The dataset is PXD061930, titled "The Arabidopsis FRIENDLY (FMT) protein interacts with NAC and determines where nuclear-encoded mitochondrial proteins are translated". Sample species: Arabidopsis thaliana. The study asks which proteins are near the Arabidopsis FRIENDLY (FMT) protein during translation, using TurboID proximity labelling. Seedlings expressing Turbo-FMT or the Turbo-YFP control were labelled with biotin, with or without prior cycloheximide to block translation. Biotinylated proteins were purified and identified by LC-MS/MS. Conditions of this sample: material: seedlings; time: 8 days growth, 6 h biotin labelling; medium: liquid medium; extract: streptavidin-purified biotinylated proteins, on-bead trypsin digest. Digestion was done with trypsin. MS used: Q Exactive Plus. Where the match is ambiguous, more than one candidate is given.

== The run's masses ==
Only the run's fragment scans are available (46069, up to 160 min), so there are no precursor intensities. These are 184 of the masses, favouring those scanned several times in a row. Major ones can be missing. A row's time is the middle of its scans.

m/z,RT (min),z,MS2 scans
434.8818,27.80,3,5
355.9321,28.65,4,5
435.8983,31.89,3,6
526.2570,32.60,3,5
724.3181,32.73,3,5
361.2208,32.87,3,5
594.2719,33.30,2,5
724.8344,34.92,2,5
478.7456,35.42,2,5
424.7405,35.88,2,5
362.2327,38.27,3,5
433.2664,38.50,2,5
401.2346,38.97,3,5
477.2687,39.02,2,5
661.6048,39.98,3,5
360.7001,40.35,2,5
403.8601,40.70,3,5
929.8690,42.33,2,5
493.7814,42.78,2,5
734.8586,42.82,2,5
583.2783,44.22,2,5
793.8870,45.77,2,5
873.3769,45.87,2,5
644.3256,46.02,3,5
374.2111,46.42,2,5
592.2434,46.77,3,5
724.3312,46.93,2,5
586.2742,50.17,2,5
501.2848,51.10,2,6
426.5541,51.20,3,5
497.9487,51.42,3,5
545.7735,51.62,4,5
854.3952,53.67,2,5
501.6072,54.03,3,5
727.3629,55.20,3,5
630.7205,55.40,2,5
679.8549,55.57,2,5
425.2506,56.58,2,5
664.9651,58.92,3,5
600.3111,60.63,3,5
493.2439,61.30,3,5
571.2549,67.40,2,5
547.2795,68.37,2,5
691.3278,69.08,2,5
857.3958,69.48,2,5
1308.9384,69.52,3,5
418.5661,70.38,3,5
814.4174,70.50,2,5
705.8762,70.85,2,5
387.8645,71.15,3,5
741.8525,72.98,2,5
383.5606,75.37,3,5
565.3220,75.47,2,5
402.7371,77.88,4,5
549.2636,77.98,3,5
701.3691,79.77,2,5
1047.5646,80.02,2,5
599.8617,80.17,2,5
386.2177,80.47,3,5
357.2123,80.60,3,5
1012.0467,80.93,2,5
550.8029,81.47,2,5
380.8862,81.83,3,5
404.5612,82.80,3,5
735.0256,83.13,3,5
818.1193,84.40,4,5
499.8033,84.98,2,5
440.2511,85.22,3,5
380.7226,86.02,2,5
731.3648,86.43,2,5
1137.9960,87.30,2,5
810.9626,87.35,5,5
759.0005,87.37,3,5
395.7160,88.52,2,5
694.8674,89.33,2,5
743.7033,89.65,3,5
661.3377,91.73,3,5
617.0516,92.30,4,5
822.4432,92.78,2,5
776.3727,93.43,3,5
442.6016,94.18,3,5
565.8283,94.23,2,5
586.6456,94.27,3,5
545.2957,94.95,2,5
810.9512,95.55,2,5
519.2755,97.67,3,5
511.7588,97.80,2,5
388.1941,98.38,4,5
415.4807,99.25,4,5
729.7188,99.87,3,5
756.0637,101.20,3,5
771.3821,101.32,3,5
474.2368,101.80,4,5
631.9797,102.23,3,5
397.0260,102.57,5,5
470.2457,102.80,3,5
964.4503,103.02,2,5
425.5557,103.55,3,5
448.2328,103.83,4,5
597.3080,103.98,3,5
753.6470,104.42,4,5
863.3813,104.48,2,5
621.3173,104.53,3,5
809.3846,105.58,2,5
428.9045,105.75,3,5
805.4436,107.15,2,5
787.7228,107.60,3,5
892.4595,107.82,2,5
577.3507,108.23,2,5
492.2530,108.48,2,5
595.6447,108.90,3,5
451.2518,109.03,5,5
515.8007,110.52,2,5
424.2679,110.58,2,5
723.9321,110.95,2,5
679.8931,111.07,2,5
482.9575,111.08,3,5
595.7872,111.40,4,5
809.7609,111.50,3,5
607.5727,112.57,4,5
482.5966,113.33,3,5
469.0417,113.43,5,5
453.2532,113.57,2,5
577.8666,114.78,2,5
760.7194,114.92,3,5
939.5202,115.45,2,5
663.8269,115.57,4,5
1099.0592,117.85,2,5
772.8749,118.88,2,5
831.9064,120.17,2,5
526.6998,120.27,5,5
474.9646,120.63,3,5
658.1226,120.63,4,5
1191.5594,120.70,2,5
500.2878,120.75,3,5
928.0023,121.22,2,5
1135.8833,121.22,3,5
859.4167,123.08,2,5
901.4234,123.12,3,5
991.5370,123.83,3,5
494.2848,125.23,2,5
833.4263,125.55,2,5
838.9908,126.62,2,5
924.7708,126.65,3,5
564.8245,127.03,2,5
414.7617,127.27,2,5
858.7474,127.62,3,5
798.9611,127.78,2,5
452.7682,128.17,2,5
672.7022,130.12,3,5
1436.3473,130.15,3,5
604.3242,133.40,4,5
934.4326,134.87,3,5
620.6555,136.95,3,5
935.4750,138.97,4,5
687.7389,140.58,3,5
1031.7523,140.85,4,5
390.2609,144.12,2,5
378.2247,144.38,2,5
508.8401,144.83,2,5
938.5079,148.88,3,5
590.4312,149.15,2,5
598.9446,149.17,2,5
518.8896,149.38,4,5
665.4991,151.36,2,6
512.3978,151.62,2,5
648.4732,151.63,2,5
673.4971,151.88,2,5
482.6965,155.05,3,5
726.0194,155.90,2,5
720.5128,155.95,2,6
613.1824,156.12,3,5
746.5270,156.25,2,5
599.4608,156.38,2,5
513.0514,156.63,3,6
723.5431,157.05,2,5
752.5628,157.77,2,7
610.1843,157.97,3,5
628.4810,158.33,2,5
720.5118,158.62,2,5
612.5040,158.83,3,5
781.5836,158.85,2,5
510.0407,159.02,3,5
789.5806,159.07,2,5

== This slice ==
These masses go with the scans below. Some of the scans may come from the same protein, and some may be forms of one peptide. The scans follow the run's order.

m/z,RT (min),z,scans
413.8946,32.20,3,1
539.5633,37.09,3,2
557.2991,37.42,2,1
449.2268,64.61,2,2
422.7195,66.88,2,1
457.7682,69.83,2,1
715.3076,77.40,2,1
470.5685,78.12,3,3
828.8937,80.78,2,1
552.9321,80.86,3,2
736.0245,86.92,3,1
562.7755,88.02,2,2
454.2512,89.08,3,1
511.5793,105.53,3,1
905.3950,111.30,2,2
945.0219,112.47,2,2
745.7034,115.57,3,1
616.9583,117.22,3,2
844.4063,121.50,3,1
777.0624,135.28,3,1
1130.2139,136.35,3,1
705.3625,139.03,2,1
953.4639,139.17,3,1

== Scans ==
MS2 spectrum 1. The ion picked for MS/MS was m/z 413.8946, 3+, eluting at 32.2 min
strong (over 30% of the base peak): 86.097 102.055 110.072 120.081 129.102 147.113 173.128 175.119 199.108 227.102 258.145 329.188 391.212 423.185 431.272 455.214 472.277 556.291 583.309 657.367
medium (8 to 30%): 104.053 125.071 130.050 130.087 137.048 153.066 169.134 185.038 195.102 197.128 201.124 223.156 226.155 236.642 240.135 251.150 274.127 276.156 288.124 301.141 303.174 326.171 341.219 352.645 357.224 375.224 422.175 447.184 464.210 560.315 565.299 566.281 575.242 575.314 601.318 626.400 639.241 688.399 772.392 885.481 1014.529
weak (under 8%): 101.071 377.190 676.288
Ion assignments: 86.097 is immonium L/I; 101.071 is immonium Q; 102.055 is immonium E; 175.119 is y1; 226.155 is b2; 303.174 is y2; 326.171 is internal IDP; 329.188 is y5^2+; 431.272 is y3; 455.214 is internal PEID; 556.291 is y9^2+; 560.315 is y4; 565.299 is b5-18; 566.281 is b5-17; 583.309 is b5; 657.367 is y5; 772.392 is y6; 885.481 is y7; 1014.529 is y8
Assignment: KPEIDPEKQR - 99%

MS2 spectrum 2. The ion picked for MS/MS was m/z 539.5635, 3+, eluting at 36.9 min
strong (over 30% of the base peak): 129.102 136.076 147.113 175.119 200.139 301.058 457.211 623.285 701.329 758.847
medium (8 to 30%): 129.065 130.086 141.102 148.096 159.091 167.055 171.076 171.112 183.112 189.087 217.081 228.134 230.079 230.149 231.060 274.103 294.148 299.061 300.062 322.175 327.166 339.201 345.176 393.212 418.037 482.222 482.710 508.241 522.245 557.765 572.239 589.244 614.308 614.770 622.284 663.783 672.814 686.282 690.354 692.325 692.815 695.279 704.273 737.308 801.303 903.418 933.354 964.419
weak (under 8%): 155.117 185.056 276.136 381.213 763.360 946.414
Ion assignments: 129.102 is y1-18; 130.086 is y1-17; 136.076 is immonium Y; 147.113 is y1; 200.139 is a2; 228.134 is b2; 230.149 is y2-64; 276.136 is y2-18; 294.148 is y2; 339.201 is b3-17; 393.212 is y3-64; 457.211 is y3; 508.241 is y4-64; 572.239 is y4; 614.308 is b5; 622.284 is y5-64; 686.282 is y5; 695.279 is y11^2+; 737.308 is y6-64; 801.303 is y6
Assignment: NLKEESDDNDYM(+15.99)K - 99%

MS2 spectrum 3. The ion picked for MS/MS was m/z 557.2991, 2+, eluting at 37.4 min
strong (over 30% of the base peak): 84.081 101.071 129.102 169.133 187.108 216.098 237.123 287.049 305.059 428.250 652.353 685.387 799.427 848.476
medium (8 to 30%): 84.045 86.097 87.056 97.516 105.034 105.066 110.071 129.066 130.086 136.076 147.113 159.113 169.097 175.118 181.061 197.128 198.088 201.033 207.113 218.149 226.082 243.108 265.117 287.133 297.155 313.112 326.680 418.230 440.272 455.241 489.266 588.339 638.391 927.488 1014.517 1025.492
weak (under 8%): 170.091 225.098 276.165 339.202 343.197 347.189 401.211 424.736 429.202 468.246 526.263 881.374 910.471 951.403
Ion assignments: 84.045 is immonium E-18; 84.081 is immonium K-17; 87.056 is immonium N; 101.071 is immonium Q; 129.102 is y1-18; 130.086 is y1-17; 147.113 is y1; 159.113 is a2; 169.097 is b2-18; 187.108 is b2; 218.149 is y2; 297.155 is b3-18; 339.202 is internal PVAA; 343.197 is y7^2+; 347.189 is y3; 418.230 is y4; 455.241 is y9-18^2+; 468.246 is internal PVAAE; 489.266 is y5; 526.263 is b5; 588.339 is y6; 685.387 is y7; 799.427 is y8; 927.488 is y9; 1014.517 is y10
Assignment: VSQNPVAAEAK - 99%

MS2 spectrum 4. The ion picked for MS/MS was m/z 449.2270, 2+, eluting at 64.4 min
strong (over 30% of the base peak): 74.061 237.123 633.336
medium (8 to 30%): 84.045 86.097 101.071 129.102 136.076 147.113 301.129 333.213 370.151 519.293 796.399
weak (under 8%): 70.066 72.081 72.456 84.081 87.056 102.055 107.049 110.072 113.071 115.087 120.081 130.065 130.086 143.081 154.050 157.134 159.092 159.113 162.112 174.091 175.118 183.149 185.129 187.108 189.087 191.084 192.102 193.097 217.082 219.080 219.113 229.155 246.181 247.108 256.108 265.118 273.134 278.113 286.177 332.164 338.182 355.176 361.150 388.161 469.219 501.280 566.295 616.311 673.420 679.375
Ion assignments: 72.081 is immonium V; 74.061 is a1; 84.081 is immonium K-17; 87.056 is immonium N; 129.102 is y1-18; 130.086 is y1-17; 136.076 is immonium Y; 147.113 is y1; 159.092 is immonium W; 159.113 is internal SV-28; 187.108 is internal SV; 229.155 is y2-17; 237.123 is a2; 246.181 is y2; 247.108 is b2-18; 265.118 is b2; 273.134 is internal NW-28; 278.113 is internal YN; 301.129 is internal NW; 333.213 is y3; 361.150 is b3-18; 370.151 is internal NWS-18; 388.161 is internal NWS; 501.280 is y4-18; 519.293 is y4; 616.311 is y5-17; 633.336 is y5; 796.399 is y6
Assignment: TYNWSVK - 99%

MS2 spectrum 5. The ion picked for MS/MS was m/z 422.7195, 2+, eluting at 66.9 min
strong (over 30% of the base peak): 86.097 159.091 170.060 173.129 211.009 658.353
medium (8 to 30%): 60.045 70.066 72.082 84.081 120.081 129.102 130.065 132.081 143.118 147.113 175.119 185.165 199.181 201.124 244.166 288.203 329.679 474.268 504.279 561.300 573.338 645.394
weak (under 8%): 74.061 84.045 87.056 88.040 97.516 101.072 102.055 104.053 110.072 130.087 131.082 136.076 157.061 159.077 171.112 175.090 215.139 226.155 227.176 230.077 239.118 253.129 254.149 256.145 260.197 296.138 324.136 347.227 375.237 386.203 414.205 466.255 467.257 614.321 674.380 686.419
Ion assignments: 60.045 is immonium S; 70.066 is immonium P; 84.045 is immonium E-18; 86.097 is immonium L/I; 102.055 is immonium E; 159.091 is immonium W; 175.119 is y1; 256.145 is a2; 288.203 is y2; 329.679 is y6^2+; 375.237 is y3; 414.205 is precursor-17^2+; 504.279 is y4; 561.300 is y5; 658.353 is y6
Assignment: WPGESIR - 99%

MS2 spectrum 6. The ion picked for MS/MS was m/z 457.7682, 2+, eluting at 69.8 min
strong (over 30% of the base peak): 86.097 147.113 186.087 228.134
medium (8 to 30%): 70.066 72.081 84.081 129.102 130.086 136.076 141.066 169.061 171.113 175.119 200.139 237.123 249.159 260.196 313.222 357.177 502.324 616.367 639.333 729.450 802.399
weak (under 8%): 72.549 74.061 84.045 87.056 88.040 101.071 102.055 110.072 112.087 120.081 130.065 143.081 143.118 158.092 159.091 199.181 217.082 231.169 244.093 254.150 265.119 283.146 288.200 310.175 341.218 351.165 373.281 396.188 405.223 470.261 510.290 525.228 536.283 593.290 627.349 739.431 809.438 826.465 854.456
Ion assignments: 84.045 is immonium E-18; 84.081 is immonium K-17; 86.097 is immonium L/I; 87.056 is immonium N; 102.055 is immonium E; 129.102 is y1-18; 130.086 is y1-17; 147.113 is y1; 158.092 is a2; 169.061 is b2-17; 186.087 is b2; 200.139 is internal NL-28; 228.134 is internal NL; 244.093 is internal NE; 260.196 is y2; 357.177 is internal LNE; 373.281 is y3; 396.188 is b4-17; 470.261 is internal LNEI; 502.324 is y4; 525.228 is b5-17; 616.367 is y5; 729.450 is y6; 826.465 is y7-17
Assignment: ANLNEIIK - 99%

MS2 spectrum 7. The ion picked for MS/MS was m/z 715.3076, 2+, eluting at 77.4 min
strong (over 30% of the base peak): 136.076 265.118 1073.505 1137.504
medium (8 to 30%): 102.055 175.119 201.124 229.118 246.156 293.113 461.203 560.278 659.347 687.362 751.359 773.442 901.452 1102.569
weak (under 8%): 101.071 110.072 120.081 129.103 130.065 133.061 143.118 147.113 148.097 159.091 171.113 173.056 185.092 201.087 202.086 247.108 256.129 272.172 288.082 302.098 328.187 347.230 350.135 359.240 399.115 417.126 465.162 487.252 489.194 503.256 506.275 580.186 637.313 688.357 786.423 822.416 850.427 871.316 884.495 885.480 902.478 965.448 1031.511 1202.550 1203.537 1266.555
Ion assignments: 102.055 is immonium E; 136.076 is immonium Y; 173.056 is internal GD; 175.119 is y1; 246.156 is y2; 265.118 is a2; 288.082 is internal GDD; 293.113 is b2; 302.098 is internal EGD; 350.135 is b3; 359.240 is y3; 417.126 is internal EGDD; 465.162 is b4; 506.275 is y4; 580.186 is b5; 637.313 is y5; 687.362 is y6-64; 751.359 is y6; 850.427 is y7; 901.452 is y8-64; 965.448 is y8; 1073.505 is y10-64; 1137.504 is y10; 1202.550 is y11-64; 1266.555 is y11
Assignment: YEGDDVNMM(+15.99)LAR - 95%

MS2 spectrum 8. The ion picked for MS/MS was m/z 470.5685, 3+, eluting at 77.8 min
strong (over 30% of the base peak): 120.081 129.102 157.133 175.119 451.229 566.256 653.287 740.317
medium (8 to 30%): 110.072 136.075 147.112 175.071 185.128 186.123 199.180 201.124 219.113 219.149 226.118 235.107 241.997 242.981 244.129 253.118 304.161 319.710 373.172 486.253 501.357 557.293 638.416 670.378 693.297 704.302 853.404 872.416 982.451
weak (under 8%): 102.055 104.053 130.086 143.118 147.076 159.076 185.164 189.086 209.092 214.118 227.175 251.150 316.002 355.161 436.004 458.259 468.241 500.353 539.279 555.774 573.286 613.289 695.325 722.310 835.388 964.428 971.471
Ion assignments: 102.055 is immonium E; 120.081 is immonium F; 147.076 is internal SS-28; 157.133 is a2; 175.071 is internal SS; 175.119 is y1; 185.128 is b2; 201.124 is internal LS; 226.118 is y3^2+; 244.129 is internal DK; 304.161 is y2; 355.161 is internal DKE-18; 373.172 is internal DKE; 451.229 is y3; 458.259 is internal KELS; 486.253 is internal LDKE; 539.279 is b5-18; 555.774 is y9^2+; 557.293 is b5; 566.256 is y4; 613.289 is y10^2+; 653.287 is y5; 670.378 is b6; 722.310 is y6-18; 740.317 is y6; 835.388 is y7-18; 853.404 is y7; 964.428 is y8-18; 982.451 is y8
Assignment: ALDKELSSDFER - 99%

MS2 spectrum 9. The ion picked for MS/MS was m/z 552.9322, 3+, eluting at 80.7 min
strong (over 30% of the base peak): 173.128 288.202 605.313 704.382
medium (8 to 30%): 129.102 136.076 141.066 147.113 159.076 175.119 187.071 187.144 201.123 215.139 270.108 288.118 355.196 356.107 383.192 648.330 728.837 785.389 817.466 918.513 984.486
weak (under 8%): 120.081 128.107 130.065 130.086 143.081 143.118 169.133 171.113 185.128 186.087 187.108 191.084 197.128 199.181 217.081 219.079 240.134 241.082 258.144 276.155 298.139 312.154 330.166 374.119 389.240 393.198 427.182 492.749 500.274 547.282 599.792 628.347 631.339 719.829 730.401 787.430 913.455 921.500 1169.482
Ion assignments: 173.128 is a2; 175.119 is y1; 201.123 is b2; 288.202 is y2; 312.154 is b3-18; 330.166 is b3; 356.107 is internal EED-18; 374.119 is internal EED; 393.198 is y7^2+; 492.749 is y9^2+; 547.282 is y5; 599.792 is y11^2+; 648.330 is y6; 719.829 is y13-18^2+; 728.837 is y13^2+; 785.389 is y7; 913.455 is y8; 984.486 is y9
Assignment: SIEEDVAQHTSGDLR - 99%

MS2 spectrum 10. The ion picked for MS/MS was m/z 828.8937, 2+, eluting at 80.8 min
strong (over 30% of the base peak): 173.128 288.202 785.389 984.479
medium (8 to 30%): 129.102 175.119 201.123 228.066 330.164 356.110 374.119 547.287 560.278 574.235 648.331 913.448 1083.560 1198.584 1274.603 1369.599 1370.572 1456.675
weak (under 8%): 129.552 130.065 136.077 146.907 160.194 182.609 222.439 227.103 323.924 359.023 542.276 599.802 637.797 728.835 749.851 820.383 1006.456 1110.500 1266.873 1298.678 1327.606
Same neutral mass as scan 9, at another charge and at about the same time. The peaks in common include scan 9's y2, y5, y6, y7, y8, y9, y11^2+ and y13^2+.
Ion assignments: 173.128 is a2; 175.119 is y1; 201.123 is b2; 288.202 is y2; 330.164 is b3; 356.110 is internal EED-18; 374.119 is internal EED; 542.276 is y10^2+; 547.287 is y5; 574.235 is b5; 599.802 is y11^2+; 648.331 is y6; 728.835 is y13^2+; 785.389 is y7; 820.383 is precursor-17^2+; 913.448 is y8; 984.479 is y9; 1083.560 is y10; 1110.500 is b10; 1198.584 is y11; 1327.606 is y12; 1369.599 is b13; 1456.675 is y13
Assignment: SIEEDVAQHTSGDLR - 99%

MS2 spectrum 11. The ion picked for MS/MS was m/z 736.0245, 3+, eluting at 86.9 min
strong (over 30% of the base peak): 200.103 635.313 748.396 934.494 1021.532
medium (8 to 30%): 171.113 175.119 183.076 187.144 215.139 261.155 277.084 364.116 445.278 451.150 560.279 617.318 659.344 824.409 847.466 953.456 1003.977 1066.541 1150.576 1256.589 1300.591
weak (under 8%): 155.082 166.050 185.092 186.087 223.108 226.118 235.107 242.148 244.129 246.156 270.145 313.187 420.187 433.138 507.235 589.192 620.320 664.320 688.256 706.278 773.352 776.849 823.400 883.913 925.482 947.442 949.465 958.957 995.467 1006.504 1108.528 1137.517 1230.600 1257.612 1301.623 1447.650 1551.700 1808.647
Ion assignments: 183.076 is b2-17; 200.103 is b2; 242.148 is internal LGA; 244.129 is y2-17; 261.155 is y2; 313.187 is b3; 445.278 is y4; 617.318 is y6; 947.442 is y17^2+; 995.467 is y18-17^2+; 1003.977 is y18^2+; 1137.517 is y10; 1300.591 is y11; 1551.700 is y13
Assignment: AQLGATLNHYNNEYGN(+0.98)AINK - 80% or AQLGATLNHYN(+0.98)NEYGNAINK - 5%

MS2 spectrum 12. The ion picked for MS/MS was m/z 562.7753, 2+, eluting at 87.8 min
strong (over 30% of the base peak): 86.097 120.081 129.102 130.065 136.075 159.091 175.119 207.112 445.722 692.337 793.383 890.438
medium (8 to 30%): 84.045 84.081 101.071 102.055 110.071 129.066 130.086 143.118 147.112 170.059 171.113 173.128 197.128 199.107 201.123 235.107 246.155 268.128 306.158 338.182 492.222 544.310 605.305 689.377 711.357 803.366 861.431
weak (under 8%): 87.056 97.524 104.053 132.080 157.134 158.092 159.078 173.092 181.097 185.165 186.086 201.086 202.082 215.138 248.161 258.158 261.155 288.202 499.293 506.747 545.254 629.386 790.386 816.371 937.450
Ion assignments: 84.045 is immonium E-18; 86.097 is immonium L/I; 102.055 is immonium E; 104.053 is immonium M; 120.081 is immonium F; 143.118 is internal IG-28; 158.092 is y1-17; 171.113 is internal IG; 173.128 is internal SI-28; 175.119 is y1; 181.097 is internal PT-18; 199.107 is internal PT; 201.123 is internal SI; 207.112 is a2; 235.107 is b2; 306.158 is y2; 445.722 is y8^2+; 492.222 is y4; 605.305 is y5; 692.337 is y6; 793.383 is y7; 890.438 is y8
Assignment: SFPTSIGEMR - 99%

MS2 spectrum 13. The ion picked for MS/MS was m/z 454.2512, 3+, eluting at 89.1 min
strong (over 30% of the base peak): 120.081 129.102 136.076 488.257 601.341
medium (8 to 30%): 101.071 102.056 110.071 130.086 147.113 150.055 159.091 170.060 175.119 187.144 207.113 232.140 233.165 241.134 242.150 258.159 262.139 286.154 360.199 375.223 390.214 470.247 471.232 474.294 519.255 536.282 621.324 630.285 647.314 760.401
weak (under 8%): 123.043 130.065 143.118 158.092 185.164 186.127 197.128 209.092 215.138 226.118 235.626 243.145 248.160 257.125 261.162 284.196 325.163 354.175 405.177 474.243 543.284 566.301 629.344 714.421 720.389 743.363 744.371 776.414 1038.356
Ion assignments: 101.071 is immonium Q; 102.056 is immonium E; 120.081 is immonium F; 158.092 is y1-17; 175.119 is y1; 226.118 is b2-17; 232.140 is y2; 242.150 is internal QL; 243.145 is b2; 257.125 is internal QQ; 360.199 is y3; 390.214 is b3; 405.177 is internal FEQ; 470.247 is y4-18; 471.232 is y4-17; 488.257 is y4; 519.255 is b4; 601.341 is y5; 630.285 is b5-17; 647.314 is b5; 714.421 is y6; 760.401 is b6
Assignment: NKFEQLLQQGR - 99%

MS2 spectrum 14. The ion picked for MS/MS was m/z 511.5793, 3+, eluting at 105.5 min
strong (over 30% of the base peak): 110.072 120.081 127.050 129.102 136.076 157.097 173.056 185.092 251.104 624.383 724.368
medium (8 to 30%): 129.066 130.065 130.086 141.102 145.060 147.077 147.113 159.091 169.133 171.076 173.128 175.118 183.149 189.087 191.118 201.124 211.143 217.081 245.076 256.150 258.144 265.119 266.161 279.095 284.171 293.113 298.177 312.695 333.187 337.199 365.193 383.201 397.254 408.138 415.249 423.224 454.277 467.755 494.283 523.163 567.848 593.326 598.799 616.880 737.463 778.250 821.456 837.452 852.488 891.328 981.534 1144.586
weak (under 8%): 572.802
Ion assignments: 110.072 is immonium H; 129.102 is y1-18; 130.086 is y1-17; 136.076 is immonium Y; 145.060 is a2; 147.113 is y1; 173.056 is b2; 256.150 is y5^2+; 266.161 is y2-18; 284.171 is y2; 312.695 is y6^2+; 365.193 is internal GGLH; 397.254 is y3; 408.138 is internal DYE; 454.277 is y4; 523.163 is internal DYED; 572.802 is y10^2+; 624.383 is y6; 737.463 is y7; 778.250 is b7-18; 852.488 is y8; 891.328 is b8-18; 981.534 is y9; 1144.586 is y10
Assignment: GDTDYEDLLGGLHK - 99%

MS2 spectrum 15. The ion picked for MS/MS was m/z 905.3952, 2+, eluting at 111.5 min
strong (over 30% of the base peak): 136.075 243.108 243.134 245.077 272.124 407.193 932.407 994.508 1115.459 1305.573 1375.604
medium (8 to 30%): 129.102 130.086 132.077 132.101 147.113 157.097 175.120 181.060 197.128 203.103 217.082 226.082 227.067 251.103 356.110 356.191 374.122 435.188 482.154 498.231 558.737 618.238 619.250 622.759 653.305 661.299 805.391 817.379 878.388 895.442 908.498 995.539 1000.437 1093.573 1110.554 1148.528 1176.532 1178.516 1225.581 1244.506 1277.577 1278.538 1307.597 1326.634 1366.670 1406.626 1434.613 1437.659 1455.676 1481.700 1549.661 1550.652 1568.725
Ion assignments: 129.102 is a2; 132.101 is y1; 136.075 is immonium Y; 157.097 is b2; 243.134 is y2-18; 272.124 is b3; 356.110 is internal EED-18; 374.122 is internal EED; 407.193 is a4; 435.188 is b4; 498.231 is internal PERD; 618.238 is internal PFEED; 817.379 is b7; 878.388 is y7; 932.407 is b8; 1148.528 is a10; 1176.532 is b10; 1277.577 is a11; 1278.538 is y10; 1305.573 is b11; 1375.604 is y11; 1406.626 is a12; 1434.613 is b12; 1549.661 is b13; 1550.652 is b13 13C
Assignment: VGDYPERDPFEEDEI - 99%

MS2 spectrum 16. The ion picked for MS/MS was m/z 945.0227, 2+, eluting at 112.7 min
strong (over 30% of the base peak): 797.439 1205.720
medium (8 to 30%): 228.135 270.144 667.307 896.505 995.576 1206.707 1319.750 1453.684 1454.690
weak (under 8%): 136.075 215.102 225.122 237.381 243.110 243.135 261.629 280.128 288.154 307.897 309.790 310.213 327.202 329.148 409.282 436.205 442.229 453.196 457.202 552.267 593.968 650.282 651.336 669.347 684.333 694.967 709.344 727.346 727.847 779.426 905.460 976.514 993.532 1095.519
Ion assignments: 215.102 is internal VD; 228.135 is b2; 243.110 is internal QN; 310.213 is internal PLV; 327.202 is b3; 329.148 is internal NVD; 409.282 is internal PLVV; 442.229 is b4; 453.196 is internal PPEE; 457.202 is internal NVDQ; 552.267 is b5-18; 651.336 is internal PPEEVV; 667.307 is b6-17; 684.333 is b6; 779.426 is y7-18; 797.439 is y7; 896.505 is y8; 976.514 is b9-17; 993.532 is b9; 995.576 is y9; 1205.720 is y11; 1319.750 is y12
Assignment: LNVDQNPLVVPPEEVVK - 99%

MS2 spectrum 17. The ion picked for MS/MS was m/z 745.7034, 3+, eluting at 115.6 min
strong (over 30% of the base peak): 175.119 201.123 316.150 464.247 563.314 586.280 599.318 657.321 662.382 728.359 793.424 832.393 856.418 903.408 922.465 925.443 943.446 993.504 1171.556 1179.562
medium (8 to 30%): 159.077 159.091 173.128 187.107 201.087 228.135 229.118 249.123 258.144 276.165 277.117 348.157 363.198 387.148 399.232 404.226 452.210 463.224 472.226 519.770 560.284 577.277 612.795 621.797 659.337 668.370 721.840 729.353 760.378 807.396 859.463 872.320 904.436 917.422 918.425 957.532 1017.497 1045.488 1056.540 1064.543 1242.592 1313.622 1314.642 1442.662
Ion assignments: 173.128 is internal SL-28; 175.119 is y1; 201.087 is internal EA; 201.123 is internal SL; 229.118 is internal LD; 276.165 is y2; 316.150 is internal SLD; 363.198 is y3; 387.148 is internal EEQ; 399.232 is b3; 463.224 is b8-18^2+; 464.247 is y4; 472.226 is b8^2+; 519.770 is b9-18^2+; 563.314 is y5; 577.277 is b10-18^2+; 586.280 is b10^2+; 599.318 is b5; 612.795 is b11-18^2+; 621.797 is b11^2+; 657.321 is b12^2+; 662.382 is y6; 721.840 is b13^2+; 728.359 is b6; 793.424 is y7; 856.418 is b7; 922.465 is y8; 925.443 is b8-18; 943.446 is b8; 993.504 is y9; 1056.540 is b9; 1064.543 is y10; 1171.556 is b10; 1179.562 is y11; 1242.592 is b11; 1313.622 is b12; 1442.662 is b13
Assignment: RIEAEEQSLDAAEMVVTSTR - 99%

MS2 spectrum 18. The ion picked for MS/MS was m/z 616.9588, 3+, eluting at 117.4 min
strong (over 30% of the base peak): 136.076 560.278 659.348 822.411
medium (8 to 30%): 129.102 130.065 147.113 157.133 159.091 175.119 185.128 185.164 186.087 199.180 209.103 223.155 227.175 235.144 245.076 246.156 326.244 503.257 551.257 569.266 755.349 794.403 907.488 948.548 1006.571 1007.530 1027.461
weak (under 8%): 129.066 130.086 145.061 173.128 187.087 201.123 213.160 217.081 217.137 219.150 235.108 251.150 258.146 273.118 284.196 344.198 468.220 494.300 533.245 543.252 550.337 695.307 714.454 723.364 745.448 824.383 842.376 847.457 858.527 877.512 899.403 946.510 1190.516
Ion assignments: -
Assignment: not identified

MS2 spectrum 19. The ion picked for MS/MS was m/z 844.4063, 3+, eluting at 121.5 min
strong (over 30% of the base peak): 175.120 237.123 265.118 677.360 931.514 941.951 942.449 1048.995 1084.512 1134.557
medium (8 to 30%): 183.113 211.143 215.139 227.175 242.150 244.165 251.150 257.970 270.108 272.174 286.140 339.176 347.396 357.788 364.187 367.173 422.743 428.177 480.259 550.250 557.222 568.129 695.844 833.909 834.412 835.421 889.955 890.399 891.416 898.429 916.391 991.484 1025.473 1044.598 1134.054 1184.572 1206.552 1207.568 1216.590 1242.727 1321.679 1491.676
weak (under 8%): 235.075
Ion assignments: 175.120 is y1; 237.123 is a2; 265.118 is b2; 286.140 is internal VAD; 364.187 is b3; 550.250 is b5; 677.360 is y5; 695.844 is y12^2+; 833.909 is y14^2+; 834.412 is y14^2+ 13C; 898.429 is y15^2+; 941.951 is y16^2+; 942.449 is y16^2+ 13C; 991.484 is y17^2+; 1048.995 is y18^2+; 1084.512 is y19^2+; 1134.054 is y20^2+; 1134.557 is y20^2+ 13C
Assignment: TYVADVSEYLGSNSPRDPYLER - 90%

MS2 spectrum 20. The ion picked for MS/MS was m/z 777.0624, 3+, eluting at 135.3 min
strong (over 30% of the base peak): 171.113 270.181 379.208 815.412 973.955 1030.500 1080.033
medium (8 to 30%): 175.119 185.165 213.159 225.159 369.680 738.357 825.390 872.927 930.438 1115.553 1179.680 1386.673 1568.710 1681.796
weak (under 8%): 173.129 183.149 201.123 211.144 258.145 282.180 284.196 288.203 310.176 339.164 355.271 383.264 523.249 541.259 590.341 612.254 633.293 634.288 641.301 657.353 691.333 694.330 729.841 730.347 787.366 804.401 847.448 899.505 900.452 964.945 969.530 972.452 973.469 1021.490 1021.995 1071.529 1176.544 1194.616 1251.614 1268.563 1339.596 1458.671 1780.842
Ion assignments: 171.113 is b2; 173.129 is internal LS-28; 175.119 is y1; 183.149 is internal PL-28; 185.165 is internal VL-28; 201.123 is internal LS; 211.144 is internal PL; 213.159 is internal VL; 270.181 is b3; 284.196 is internal AVL; 355.271 is a4; 369.680 is y6^2+; 379.208 is y3; 383.264 is b4; 641.301 is y5; 738.357 is y6; 815.412 is y14^2+; 825.390 is y7; 872.927 is y15^2+; 930.438 is y16^2+; 964.945 is y17-18^2+; 972.452 is y8; 973.955 is y17^2+; 1021.490 is y18-18^2+; 1021.995 is y18-17^2+; 1030.500 is y18^2+; 1071.529 is y19-17^2+; 1080.033 is y19^2+; 1115.553 is y20^2+; 1176.544 is y10; 1386.673 is y12
Assignment: VAVLSDDSRPLGFFSPFDGFR - 99%

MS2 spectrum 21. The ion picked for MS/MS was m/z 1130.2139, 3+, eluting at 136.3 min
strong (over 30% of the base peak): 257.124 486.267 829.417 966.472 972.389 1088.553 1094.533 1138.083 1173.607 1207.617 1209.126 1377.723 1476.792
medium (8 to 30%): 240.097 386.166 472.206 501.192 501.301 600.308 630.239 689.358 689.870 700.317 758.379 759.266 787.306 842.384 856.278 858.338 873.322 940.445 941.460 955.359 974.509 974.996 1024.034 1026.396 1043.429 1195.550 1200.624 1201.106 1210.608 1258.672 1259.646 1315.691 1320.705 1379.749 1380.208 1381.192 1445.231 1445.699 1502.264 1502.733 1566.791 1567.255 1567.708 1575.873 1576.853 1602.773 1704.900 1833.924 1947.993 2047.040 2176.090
Ion assignments: 240.097 is b3-17; 257.124 is b3; 386.166 is b4; 472.206 is internal EENV; 486.267 is y4; 501.192 is b5; 600.308 is y5; 630.239 is b6; 689.358 is y13^2+; 758.379 is y7; 759.266 is b7; 829.417 is y8; 873.322 is b8; 955.359 is b9-17; 966.472 is y9; 972.389 is b9; 974.509 is y18^2+; 1024.034 is y19^2+; 1026.396 is b10-17; 1043.429 is b10; 1088.553 is y20^2+; 1094.533 is y10; 1138.083 is y21^2+; 1173.607 is y22^2+; 1200.624 is y23-17^2+; 1207.617 is y11; 1209.126 is y23^2+; 1258.672 is y24^2+; 1315.691 is y25^2+; 1320.705 is y12; 1377.723 is y13; 1380.208 is y26^2+; 1476.792 is y14; 1575.873 is y15; 1704.900 is y16; 1833.924 is y17; 1947.993 is y18; 2047.040 is y19; 2176.090 is y20
Assignment: NAAEDEENVAAVEVNEEVVGILQHASANPVDR - 99%

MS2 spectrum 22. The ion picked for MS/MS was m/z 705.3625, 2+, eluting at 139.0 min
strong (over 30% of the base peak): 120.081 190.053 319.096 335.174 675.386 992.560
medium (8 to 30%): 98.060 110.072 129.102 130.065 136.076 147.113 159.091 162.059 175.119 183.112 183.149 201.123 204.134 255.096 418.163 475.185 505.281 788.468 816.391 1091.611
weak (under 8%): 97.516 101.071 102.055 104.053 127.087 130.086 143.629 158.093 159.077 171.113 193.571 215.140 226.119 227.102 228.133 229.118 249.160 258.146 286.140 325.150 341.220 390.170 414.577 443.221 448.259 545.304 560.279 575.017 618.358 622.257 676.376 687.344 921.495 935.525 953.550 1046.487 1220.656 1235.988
Ion assignments: 102.055 is immonium E; 104.053 is immonium M; 120.081 is immonium F; 129.102 is y1-18; 130.086 is y1-17; 147.113 is y1; 162.059 is a1; 171.113 is internal LG; 190.053 is b1; 201.123 is internal EV-28; 204.134 is y2; 228.133 is internal GLG; 229.118 is internal EV; 255.096 is b2-64; 286.140 is internal EVG; 319.096 is b2; 335.174 is y3; 341.220 is internal LGLG; 390.170 is a3; 418.163 is b3; 448.259 is y4; 475.185 is b4; 505.281 is y5; 618.358 is y6; 622.257 is b5; 675.386 is y7; 788.468 is y8; 992.560 is y10
Assignment: (+42.01)-M(+15.99)EVGFLGLGIMGK - 99%

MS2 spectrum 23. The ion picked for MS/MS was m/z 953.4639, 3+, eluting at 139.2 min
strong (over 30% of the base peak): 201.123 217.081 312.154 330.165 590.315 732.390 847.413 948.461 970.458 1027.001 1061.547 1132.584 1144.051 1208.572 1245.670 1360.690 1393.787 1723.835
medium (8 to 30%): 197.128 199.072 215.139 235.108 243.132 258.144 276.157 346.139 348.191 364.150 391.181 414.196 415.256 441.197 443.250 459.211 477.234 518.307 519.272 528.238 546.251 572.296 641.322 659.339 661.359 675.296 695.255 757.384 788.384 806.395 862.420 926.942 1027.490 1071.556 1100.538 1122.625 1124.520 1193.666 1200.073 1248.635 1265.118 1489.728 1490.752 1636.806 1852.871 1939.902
Ion assignments: 197.128 is internal LT-18; 199.072 is internal SE-18; 201.123 is b2; 215.139 is internal LT; 217.081 is internal SE; 235.108 is internal SF; 243.132 is internal EI; 258.144 is y2-18; 276.157 is y2; 312.154 is b3-18; 330.165 is b3; 346.139 is internal ESF-18; 348.191 is internal SFL; 364.150 is internal ESF; 391.181 is y3; 415.256 is a4; 443.250 is b4; 459.211 is internal SEIE; 477.234 is internal IESF; 519.272 is y4; 572.296 is b5; 590.315 is y5; 732.390 is y7; 788.384 is b7-18; 806.395 is b7; 847.413 is y8; 862.420 is y16^2+; 926.942 is y17^2+; 948.461 is y9; 970.458 is y18^2+; 1027.001 is y19^2+; 1061.547 is y10; 1100.538 is y20^2+; 1132.584 is y11; 1144.051 is y21^2+; 1208.572 is y22^2+; 1245.670 is y12; 1265.118 is y23^2+; 1360.690 is y13; 1489.728 is y14; 1636.806 is y15; 1723.835 is y16; 1852.871 is y17; 1939.902 is y18
Assignment: LSEIESFLSESFEDIALTDAAAKDEK - 99%
Likely also present: EAVNVSLANLLTYPFVR (2+), giving 414.196 is b4; 518.307 is y4; 1122.625 is y9; 1193.666 is y10; 1393.787 is y12

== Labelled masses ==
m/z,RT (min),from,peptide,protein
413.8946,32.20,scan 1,KPEIDPEKQR,At1g31730
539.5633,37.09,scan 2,NLKEESDDNDYM(+15.99)K,ANN2
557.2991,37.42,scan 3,VSQNPVAAEAK,TFCB
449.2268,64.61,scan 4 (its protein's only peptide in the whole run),TYNWSVK,RPL37A (or a close relative) (rests on one peptide)
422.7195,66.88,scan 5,WPGESIR,SPS4
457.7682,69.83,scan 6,ANLNEIIK,SPS4
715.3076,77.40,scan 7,YEGDDVNMM(+15.99)LAR,ANN2
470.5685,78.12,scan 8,ALDKELSSDFER,ANN2
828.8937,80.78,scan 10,SIEEDVAQHTSGDLR,ANN2
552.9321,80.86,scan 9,SIEEDVAQHTSGDLR,ANN2
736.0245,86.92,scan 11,AQLGATLNHYNNEYGN(+0.98)AINK (site uncertain),ANN2
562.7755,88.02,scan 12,SFPTSIGEMR,PIRL9
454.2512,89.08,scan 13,NKFEQLLQQGR,SPS4
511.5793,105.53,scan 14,GDTDYEDLLGGLHK,SPS4
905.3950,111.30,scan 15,VGDYPERDPFEEDEI,TFCB
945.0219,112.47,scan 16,LNVDQNPLVVPPEEVVK,PIRL9
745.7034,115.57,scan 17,RIEAEEQSLDAAEMVVTSTR,SPS4
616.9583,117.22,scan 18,unassigned,-
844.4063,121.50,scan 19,TYVADVSEYLGSNSPRDPYLER,PIRL9
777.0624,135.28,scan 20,VAVLSDDSRPLGFFSPFDGFR,TFCB
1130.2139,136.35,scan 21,NAAEDEENVAAVEVNEEVVGILQHASANPVDR,PIRL9
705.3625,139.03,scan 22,(+42.01)-M(+15.99)EVGFLGLGIMGK,GLYR1
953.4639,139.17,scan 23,LSEIESFLSESFEDIALTDAAAKDEK,PIRL9

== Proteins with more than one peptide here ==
- Scans 2, 7, 8, 9, 10 and 11: 5 peptides of Annexin D2 (ANN2, Q9XEE2). These scans cover residues 64-75, 132-146, 158-169 and 199-231 of its 317 residues.
- Scans 3, 15 and 20: 3 peptides of Tubulin-folding cofactor B (TFCB, Q67Z52). These scans cover residues 68-88, 136-146 and 229-243 of its 243 residues.
- Scans 5, 6, 13, 14 and 17: 5 peptides of Sucrose-phosphate synthase 4 (SPS4, F4JLK2). These scans cover residues 365-375, 390-409, 791-798, 872-878 and 980-993 of its 1050 residues.
- Scans 12, 16, 19, 21 and 23: 5 peptides of Plant intracellular Ras-group-related LRR protein 9 (PIRL9, Q8VYG9). These scans cover residues 100-125, 171-202, 328-337, 413-429 and 476-497 of its 499 residues.